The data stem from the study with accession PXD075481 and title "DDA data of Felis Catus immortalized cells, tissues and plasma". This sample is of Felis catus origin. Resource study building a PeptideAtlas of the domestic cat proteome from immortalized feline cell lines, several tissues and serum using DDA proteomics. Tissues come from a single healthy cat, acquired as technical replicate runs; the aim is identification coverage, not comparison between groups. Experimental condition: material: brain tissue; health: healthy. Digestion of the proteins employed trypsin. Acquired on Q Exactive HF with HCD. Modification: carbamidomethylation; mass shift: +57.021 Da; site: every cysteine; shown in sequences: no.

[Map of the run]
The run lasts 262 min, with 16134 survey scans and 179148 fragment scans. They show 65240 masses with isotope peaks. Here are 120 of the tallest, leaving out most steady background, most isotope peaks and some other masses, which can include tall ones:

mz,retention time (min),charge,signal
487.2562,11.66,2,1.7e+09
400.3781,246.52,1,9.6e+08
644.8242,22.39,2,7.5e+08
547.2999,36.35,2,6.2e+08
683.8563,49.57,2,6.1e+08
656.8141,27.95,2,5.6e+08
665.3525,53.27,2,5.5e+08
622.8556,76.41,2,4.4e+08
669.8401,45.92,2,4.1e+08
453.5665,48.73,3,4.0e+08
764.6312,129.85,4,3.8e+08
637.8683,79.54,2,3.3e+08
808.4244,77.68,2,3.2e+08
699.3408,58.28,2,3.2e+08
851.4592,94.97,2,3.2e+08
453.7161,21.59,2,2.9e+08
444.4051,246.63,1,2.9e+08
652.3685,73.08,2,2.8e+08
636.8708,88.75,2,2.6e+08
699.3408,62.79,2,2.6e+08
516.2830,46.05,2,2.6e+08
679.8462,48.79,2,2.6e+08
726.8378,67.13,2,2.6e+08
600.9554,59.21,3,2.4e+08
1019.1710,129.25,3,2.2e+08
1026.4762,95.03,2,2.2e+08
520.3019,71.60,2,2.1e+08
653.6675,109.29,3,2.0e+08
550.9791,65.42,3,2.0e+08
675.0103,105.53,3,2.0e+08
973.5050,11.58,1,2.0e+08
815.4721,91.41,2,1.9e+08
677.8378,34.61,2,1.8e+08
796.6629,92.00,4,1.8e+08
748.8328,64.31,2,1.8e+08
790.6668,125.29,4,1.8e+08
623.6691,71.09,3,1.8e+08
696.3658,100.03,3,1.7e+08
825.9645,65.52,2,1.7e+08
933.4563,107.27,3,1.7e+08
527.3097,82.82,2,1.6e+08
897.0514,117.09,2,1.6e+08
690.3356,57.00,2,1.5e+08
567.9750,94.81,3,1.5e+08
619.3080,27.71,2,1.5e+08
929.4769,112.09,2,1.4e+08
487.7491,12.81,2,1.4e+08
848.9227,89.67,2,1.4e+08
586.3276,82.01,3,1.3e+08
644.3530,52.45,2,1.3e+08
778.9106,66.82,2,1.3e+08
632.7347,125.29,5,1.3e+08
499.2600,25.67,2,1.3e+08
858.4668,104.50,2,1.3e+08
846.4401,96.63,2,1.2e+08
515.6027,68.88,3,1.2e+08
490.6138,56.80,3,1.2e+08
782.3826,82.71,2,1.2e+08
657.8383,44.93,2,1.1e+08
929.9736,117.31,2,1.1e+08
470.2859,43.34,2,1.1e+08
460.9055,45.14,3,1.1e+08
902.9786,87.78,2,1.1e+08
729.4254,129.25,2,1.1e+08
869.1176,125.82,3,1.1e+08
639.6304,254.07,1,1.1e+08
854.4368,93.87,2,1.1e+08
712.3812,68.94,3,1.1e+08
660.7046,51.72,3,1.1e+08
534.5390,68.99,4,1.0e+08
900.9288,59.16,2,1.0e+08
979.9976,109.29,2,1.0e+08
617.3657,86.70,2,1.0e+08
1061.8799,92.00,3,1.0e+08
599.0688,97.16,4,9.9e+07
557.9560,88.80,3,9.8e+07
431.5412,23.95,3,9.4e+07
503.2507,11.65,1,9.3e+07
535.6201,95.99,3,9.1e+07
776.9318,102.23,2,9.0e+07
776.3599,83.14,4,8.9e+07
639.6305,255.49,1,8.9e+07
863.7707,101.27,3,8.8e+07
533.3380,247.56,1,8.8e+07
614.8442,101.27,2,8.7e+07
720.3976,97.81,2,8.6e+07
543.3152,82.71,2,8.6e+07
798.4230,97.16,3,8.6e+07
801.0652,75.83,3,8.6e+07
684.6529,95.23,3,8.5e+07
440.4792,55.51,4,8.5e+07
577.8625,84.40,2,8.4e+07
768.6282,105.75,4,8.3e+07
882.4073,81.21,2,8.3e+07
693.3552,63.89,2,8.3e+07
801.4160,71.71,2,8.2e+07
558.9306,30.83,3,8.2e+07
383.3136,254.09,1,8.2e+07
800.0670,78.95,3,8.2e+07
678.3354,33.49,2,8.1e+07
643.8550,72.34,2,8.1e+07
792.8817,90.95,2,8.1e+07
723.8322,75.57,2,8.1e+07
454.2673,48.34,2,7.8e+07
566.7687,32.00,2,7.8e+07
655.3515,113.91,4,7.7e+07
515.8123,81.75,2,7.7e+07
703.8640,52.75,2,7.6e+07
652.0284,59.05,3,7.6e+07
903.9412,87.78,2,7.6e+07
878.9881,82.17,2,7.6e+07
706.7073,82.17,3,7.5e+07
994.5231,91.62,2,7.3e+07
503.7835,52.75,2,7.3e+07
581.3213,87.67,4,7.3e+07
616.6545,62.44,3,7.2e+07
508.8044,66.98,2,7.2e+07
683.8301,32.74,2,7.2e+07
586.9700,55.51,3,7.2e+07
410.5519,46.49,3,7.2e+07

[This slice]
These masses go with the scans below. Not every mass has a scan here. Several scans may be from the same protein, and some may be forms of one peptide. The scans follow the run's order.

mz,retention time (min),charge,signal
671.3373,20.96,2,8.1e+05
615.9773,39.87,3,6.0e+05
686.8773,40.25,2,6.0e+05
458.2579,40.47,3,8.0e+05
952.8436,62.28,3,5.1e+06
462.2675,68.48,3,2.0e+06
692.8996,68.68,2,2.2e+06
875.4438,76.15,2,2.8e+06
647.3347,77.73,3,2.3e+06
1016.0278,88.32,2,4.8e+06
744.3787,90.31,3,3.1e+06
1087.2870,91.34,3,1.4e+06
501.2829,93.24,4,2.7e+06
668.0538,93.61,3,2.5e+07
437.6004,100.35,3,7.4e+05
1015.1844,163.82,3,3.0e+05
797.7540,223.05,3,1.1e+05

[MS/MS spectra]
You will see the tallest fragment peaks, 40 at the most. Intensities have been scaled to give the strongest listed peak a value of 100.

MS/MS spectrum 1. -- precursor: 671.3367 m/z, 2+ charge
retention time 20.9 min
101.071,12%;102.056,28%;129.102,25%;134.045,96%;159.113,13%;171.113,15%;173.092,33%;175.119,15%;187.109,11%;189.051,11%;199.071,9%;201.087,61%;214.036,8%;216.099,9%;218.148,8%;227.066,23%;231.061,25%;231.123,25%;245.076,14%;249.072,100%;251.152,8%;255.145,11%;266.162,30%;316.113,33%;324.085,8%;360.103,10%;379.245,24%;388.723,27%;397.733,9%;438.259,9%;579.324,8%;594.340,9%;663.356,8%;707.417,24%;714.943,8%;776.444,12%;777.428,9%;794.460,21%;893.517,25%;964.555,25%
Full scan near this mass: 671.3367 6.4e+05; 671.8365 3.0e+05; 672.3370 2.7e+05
Candidates:
1) KHISQISVAEDD, 0.99
From: Histidine triad nucleotide binding protein 1 (HINT1, A0ABI7YBX7)
Fragment matches:
134.05,y1
249.07,y2
266.16,b2
379.25,b3
594.34,b5
707.42,b6
794.46,b7
397.73,b7²⁺
893.52,b8
964.56,b9
231.06,y2-H2O
360.10,y3-H2O
776.44,b7-H2O
777.43,b7-NH3
388.72,b7-H2O²⁺
438.26,b8-H2O²⁺
159.11,int. SV-CO
171.11,int. VA
173.09,int. AE-CO
187.11,int. SV
201.09,int. AE
216.10,int. SQ
227.07,int. ED-H2O
245.08,int. ED
251.15,int. HI
316.11,int. AED
101.07,imm(Q)
102.06,imm(E)

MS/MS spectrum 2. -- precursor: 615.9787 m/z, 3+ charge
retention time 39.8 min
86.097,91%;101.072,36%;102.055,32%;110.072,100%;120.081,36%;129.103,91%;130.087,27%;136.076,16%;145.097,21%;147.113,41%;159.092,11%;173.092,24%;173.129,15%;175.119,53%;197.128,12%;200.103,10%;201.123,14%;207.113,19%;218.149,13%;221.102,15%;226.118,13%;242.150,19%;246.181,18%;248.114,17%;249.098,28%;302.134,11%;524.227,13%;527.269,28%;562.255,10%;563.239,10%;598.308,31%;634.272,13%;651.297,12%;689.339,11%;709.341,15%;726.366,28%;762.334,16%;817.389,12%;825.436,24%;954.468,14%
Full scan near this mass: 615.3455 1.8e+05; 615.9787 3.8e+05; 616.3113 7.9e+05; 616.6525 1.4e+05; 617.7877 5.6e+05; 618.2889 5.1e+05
Candidates:
1) QHWQAQLEVQASQHR, 0.99
From: CAP-Gly domain containing linker protein 2 (CLIP2, A0ABI8A3S8)
Fragment matches:
175.12,y1
527.27,y4
598.31,y5
726.37,y6
825.44,y7
954.47,y8
651.30,b5
709.34,y6-NH3
248.11,b2-H2O
249.10,b2-NH3
562.26,b4-H2O
563.24,b4-NH3
634.27,b5-NH3
762.33,b6-NH3
101.07,a1
200.10,int. QA
242.15,int. QL
86.10,imm(L/I)
102.06,imm(E)
110.07,imm(H)
159.09,imm(W)

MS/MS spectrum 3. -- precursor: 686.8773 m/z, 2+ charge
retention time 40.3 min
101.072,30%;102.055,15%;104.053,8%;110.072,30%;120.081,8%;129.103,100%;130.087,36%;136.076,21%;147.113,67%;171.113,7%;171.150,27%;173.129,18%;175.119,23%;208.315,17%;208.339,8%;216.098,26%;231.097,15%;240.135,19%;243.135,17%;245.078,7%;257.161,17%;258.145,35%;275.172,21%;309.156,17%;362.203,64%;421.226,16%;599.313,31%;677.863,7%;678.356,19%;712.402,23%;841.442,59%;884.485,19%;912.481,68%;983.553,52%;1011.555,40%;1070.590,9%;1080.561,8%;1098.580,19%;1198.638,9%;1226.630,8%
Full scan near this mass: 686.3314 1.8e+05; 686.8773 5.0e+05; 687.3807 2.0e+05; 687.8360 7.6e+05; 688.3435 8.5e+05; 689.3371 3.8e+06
Candidates:
1) RLEAELEAVSQK, 0.99
From: CAP-Gly domain containing linker protein 2 (CLIP2, A0ABI8A3S8)
Fragment matches:
147.11,y1
275.17,y2
362.20,y3
599.31,b5
712.40,b6
841.44,b7
421.23,b7²⁺
912.48,b8
1011.56,b9
1098.58,b10
1226.63,b11
129.10,y1-H2O
130.09,y1-NH3
257.16,y2-H2O
258.15,y2-NH3
1198.64,y11-H2O
1080.56,b10-H2O
884.49,a8
983.55,a9
1070.59,a10
678.36,p-NH3²⁺
171.11,int. AV
216.10,int. SQ
243.14,int. LE
101.07,imm(Q)
102.06,imm(E)

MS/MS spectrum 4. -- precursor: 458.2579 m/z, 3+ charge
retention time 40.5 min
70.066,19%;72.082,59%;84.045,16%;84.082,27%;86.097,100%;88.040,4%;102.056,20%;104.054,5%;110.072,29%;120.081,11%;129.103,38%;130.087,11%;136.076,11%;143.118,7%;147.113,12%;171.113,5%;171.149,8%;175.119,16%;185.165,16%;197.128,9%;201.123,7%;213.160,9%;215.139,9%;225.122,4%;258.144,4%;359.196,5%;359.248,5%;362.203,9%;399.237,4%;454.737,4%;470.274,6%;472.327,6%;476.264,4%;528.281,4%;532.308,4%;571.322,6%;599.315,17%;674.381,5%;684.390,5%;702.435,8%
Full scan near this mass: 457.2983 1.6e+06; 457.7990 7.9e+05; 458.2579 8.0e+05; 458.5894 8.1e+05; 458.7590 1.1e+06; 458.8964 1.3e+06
Same neutral mass as scan 3, in a different charge state and at about the same time. Shared peaks include scan 3's b5, y1 and y3.
Candidates:
1) RLEAELEAVSQK, 0.99
From: CAP-Gly domain containing linker protein 2 (CLIP2, A0ABI8A3S8)
Fragment matches:
147.11,y1
362.20,y3
532.31,y5
399.24,b3
470.27,b4
599.32,b5
129.10,y1-H2O
130.09,y1-NH3
258.14,y2-NH3
571.32,a5
143.12,int. AV-CO
171.11,int. AV
72.08,imm(V)
84.05,imm(E-H2O)
84.08,imm(K-NH3)
86.10,imm(L/I)
102.06,imm(E)

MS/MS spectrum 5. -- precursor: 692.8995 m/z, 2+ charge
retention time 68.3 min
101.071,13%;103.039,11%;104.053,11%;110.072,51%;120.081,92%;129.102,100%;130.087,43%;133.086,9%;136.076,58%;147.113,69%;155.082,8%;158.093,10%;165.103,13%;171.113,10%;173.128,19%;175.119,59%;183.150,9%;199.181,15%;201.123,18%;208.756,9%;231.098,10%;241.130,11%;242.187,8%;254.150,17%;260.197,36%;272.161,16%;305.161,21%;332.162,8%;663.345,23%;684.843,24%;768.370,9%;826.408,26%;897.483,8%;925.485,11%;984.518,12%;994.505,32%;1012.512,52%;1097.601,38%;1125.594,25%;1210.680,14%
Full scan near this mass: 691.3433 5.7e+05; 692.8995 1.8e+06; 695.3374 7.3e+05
Candidates:
1) TRYEIYVSILK, 0.99
From: Pleckstrin and Sec7 domain containing 3 (PSD3, A0ABI7Z3Y4)
Fragment matches:
147.11,y1
260.20,y2
663.35,b5
826.41,b6
925.49,b7
1012.51,b8
1125.59,b9
129.10,y1-H2O
130.09,y1-NH3
242.19,y2-H2O
241.13,b2-NH3
994.51,b8-H2O
897.48,a7
984.52,a8
1097.60,a9
136.08,imm(Y)

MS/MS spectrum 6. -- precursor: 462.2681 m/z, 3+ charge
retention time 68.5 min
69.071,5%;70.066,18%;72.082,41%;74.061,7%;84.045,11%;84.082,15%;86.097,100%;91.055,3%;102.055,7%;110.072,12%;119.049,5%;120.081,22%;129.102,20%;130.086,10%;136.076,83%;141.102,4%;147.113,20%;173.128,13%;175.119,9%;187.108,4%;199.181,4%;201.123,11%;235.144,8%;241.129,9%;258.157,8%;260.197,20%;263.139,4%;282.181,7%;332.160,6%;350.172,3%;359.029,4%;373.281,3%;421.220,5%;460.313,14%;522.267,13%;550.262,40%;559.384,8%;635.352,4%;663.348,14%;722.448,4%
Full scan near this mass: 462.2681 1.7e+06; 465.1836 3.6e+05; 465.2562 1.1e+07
Same neutral mass as scan 5, at another charge and at about the same time. The peaks in common include that scan's b5, y1 and y2.
Candidates:
1) TRYEIYVSILK, 0.99
From: Pleckstrin and Sec7 domain containing 3 (PSD3, A0ABI7Z3Y4)
Fragment matches:
147.11,y1
74.06,y1²⁺
260.20,y2
373.28,y3
460.31,y4
559.38,y5
722.45,y6
258.16,b2
421.22,b3
550.26,b4
663.35,b5
129.10,y1-H2O
130.09,y1-NH3
241.13,b2-NH3
522.27,a4
635.35,a5
173.13,int. SI-CO
187.11,int. VS
201.12,int. SI
235.14,int. YV-CO
263.14,int. YV
332.16,int. YVS-H2O
350.17,int. YVS
72.08,imm(V)
84.05,imm(E-H2O)
84.08,imm(K-NH3)
86.10,imm(L/I)
102.06,imm(E)
136.08,imm(Y)

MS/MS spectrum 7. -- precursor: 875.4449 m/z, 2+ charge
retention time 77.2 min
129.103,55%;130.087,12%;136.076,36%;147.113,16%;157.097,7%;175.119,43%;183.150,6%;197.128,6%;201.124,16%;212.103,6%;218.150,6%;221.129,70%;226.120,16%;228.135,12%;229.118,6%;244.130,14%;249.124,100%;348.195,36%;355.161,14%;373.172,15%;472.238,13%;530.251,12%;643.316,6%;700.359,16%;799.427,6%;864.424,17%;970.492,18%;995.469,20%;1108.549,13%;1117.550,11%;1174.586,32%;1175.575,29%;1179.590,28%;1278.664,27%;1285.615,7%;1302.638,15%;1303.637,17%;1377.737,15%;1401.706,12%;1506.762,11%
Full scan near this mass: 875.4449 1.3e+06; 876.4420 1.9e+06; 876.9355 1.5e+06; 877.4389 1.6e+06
Candidates:
1) DKEVVALMSQTEMLR, 0.99
From: CAP-Gly domain containing linker protein 2 (CLIP2, A0ABI8A3S8)
Fragment matches:
175.12,y1
864.42,y7
995.47,y8
1108.55,y9
1179.59,y10
1278.66,y11
1377.74,y12
1506.76,y13
244.13,b2
373.17,b3
472.24,b4
226.12,b2-H2O
355.16,b3-H2O

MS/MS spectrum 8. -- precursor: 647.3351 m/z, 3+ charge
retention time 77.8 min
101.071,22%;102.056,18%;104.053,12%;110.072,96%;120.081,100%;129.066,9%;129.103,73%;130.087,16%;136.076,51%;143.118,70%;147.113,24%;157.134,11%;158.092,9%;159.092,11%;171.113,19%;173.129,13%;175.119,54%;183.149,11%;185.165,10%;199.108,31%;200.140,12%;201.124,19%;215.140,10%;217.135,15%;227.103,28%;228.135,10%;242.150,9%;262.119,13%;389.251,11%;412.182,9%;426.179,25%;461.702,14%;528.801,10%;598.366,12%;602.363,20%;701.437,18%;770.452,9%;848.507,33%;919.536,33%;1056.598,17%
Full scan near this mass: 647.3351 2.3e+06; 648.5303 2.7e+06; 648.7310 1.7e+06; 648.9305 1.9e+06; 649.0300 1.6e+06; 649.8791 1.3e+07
Candidates:
1) GLPEEQTEHAFVNVLTR, 0.99
From: Fatty acid synthase (FASN, A0ABI7YDG3)
Fragment matches:
175.12,y1
389.25,y3
602.36,y5
701.44,y6
848.51,y7
919.54,y8
1056.60,y9
528.80,y9²⁺
171.11,b2
158.09,y1-NH3
143.12,a2
199.11,int. PE-CO
215.14,int. LT
227.10,int. PE
101.07,imm(Q)
102.06,imm(E)
110.07,imm(H)
120.08,imm(F)

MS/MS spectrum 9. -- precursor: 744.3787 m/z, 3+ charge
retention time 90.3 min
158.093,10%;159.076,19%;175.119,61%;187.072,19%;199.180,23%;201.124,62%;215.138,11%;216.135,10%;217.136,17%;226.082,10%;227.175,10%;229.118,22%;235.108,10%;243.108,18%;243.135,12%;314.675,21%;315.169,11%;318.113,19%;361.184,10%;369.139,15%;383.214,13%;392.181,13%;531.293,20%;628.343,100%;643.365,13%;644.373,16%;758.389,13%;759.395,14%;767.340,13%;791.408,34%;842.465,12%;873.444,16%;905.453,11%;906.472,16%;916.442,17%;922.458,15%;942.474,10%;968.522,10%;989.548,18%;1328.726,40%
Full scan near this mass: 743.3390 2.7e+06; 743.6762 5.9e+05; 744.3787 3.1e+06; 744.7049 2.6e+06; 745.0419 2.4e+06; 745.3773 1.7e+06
Candidates:
1) DAMLENQTPELFEDVVRPK, 0.90
From: Fatty acid synthase (FASN, A0ABI7YDG3)
Fragment matches:
989.55,y8
1328.73,y11
187.07,b2
318.11,b3
159.08,a2

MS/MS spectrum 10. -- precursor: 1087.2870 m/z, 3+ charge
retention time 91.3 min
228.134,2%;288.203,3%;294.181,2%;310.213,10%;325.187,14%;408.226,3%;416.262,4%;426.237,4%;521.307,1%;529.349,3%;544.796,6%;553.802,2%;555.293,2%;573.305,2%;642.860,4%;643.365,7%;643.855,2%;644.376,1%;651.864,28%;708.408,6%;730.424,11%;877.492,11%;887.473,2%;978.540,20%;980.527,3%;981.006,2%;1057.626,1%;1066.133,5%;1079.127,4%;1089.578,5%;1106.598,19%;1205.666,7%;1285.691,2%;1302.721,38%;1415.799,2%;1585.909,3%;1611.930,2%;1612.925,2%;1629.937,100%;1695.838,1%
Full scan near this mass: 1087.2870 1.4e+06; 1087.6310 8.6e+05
Candidates: unidentified

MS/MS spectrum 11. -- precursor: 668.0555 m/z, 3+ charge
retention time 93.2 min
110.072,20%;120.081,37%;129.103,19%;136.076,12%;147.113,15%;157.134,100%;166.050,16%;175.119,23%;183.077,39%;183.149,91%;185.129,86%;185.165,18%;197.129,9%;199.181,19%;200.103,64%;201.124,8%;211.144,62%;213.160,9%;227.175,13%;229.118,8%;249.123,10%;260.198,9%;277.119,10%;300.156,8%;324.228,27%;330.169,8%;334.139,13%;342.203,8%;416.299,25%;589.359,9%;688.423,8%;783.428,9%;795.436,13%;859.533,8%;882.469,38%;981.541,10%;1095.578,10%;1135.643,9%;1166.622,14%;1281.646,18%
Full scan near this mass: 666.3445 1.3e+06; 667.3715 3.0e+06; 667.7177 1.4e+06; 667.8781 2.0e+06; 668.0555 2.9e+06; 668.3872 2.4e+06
Candidates:
1) AIVPILLDANVSTYDKIR at M+1, 0.90
From: Syntaxin binding protein 1 (STXBP1, A0ABI8ALC4)
Fragment matches:
175.12,y1
416.30,y3
795.44,y6
882.47,y7
981.54,y8
1095.58,y9
1166.62,y10
1281.65,y11
185.13,b2
157.13,a2
300.16,int. LDA
324.23,int. PIL
342.20,int. LLD
136.08,imm(Y)

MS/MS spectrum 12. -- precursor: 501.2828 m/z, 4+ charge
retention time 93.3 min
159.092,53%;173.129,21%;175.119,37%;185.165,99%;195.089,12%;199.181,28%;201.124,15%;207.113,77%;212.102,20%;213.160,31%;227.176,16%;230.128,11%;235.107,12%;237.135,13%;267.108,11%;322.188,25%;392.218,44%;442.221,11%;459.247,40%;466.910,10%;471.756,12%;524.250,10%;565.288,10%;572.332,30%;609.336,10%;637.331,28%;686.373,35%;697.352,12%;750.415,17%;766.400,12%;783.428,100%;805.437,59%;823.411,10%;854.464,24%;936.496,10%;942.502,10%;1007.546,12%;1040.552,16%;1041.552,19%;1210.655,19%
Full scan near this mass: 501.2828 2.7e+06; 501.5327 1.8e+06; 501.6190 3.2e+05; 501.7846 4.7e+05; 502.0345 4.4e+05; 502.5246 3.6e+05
Candidates:
1) VLLSLEHGLWAPNLHFR, 0.99
From: Fatty acid synthase (FASN, A0ABI7YDG3)
Fragment matches:
175.12,y1
322.19,y2
459.25,y3
230.13,y3²⁺
572.33,y4
686.37,y5
783.43,y6
392.22,y6²⁺
854.46,y7
1040.55,y8
1210.66,y10
213.16,b2
442.22,y3-NH3
766.40,y6-NH3
185.17,a2
173.13,int. LS-CO
195.09,int. HG
199.18,int. LL-CO
201.12,int. LS
212.10,int. PN
227.18,int. LL
267.11,int. EH
159.09,imm(W)
1041.55,y8 isotope

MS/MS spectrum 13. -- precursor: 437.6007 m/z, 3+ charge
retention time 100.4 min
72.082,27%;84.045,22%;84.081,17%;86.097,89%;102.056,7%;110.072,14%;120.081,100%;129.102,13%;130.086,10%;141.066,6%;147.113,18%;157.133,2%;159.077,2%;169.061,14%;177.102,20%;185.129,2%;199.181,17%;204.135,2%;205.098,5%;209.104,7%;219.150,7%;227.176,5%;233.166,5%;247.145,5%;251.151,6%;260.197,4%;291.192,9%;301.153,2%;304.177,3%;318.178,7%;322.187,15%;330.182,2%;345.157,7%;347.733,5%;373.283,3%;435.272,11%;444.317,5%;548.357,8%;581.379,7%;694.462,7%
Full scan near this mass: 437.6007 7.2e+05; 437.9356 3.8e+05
Candidates:
1) EGGFLLLHALLK, 0.99
From: Fatty acid synthase (FASN, A0ABI7YDG3)
Fragment matches:
147.11,y1
260.20,y2
373.28,y3
444.32,y4
581.38,y5
291.19,y5²⁺
694.46,y6
347.73,y6²⁺
129.10,y1-H2O
130.09,y1-NH3
169.06,b2-H2O
102.06,a1
159.08,a2
157.13,int. AL-CO
177.10,int. GF-CO
185.13,int. AL
199.18,int. LL-CO
205.10,int. GF
209.10,int. HA
227.18,int. LL
251.15,int. LH
322.19,int. LHA
435.27,int. LLHA
84.05,imm(E-H2O)
84.08,imm(K-NH3)
86.10,imm(L/I)
110.07,imm(H)
120.08,imm(F)

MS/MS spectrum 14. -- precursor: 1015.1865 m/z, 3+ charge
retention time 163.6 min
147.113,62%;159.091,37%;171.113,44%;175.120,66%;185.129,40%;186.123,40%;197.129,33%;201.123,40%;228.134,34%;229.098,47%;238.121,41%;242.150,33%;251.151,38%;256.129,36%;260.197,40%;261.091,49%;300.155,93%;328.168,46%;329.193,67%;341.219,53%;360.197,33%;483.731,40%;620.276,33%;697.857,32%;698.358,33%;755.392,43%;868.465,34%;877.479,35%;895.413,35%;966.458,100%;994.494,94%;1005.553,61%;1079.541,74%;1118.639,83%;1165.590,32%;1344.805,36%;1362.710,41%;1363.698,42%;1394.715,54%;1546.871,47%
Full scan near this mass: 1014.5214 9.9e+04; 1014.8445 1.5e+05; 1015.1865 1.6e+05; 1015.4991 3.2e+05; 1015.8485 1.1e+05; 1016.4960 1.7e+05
Candidates:
1) NVTFHGVLLDSLMDEGGNSWQEVAALLK, 0.60
From: Fatty acid synthase (FASN, A0ABI7YDG3), if the peptide is right
Fragment matches:
147.11,y1
260.20,y2
300.16,b5²⁺
755.39,b7
868.47,b8
1079.54,b10-NH3
1165.59,b11-H2O
186.12,a2
242.15,int. VAA
159.09,imm(W)

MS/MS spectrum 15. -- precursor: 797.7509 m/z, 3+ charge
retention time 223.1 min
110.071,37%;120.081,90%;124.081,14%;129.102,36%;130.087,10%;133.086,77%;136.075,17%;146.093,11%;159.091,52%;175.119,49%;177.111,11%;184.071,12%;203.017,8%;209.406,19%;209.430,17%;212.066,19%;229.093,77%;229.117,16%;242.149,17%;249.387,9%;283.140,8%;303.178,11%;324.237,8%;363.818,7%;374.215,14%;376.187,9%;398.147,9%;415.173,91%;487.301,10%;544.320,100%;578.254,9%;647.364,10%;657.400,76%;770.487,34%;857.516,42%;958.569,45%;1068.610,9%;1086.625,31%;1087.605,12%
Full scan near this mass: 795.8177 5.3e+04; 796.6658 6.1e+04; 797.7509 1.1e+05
Candidates:
1) NNWVTFLDAMLQTSILGLAQR, 0.99
From: Fatty acid synthase (FASN, A0ABI7YDG3)
Fragment matches:
175.12,y1
303.18,y2
374.22,y3
487.30,y4
544.32,y5
657.40,y6
770.49,y7
857.52,y8
958.57,y9
1086.63,y10
229.09,b2
415.17,b3
1068.61,y10-H2O
212.07,b2-NH3
398.15,b3-NH3
229.12,int. LD
242.15,int. LQ
376.19,int. FLD
120.08,imm(F)
159.09,imm(W)

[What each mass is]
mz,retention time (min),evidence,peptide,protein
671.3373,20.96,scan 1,KHISQISVAEDD,HINT1
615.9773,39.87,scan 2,QHWQAQLEVQASQHR,CLIP2
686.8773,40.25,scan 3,RLEAELEAVSQK,CLIP2
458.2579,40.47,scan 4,RLEAELEAVSQK,CLIP2
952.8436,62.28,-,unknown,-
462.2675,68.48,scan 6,TRYEIYVSILK,PSD3
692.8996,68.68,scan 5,TRYEIYVSILK,PSD3
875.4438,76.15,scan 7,DKEVVALMSQTEMLR,CLIP2
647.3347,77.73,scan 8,GLPEEQTEHAFVNVLTR,FASN
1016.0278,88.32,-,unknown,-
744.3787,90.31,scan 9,DAMLENQTPELFEDVVRPK,FASN
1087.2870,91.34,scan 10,unknown,-
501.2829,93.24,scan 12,VLLSLEHGLWAPNLHFR,FASN
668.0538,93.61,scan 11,AIVPILLDANVSTYDKIR at M+1,STXBP1
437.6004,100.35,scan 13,EGGFLLLHALLK,FASN
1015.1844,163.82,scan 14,NVTFHGVLLDSLMDEGGNSWQEVAALLK (uncertain),"FASN, if the peptide is right"
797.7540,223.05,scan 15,NNWVTFLDAMLQTSILGLAQR,FASN

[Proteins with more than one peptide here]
- Scans 2, 3, 4 and 7: 3 peptides of CAP-Gly domain containing linker protein 2 (CLIP2, A0ABI8A3S8). These scans cover residues 985-999, 1120-1134 and 1160-1171 of its 1329 residues.
- Scans 8, 9, 12, 13 and 15: 5 peptides of Fatty acid synthase (FASN, A0ABI7YDG3). These scans cover residues 497-513, 1179-1199, 1493-1504, 1677-1693 and 2132-2150 of its 2668 residues. Scan 14 may belong here too.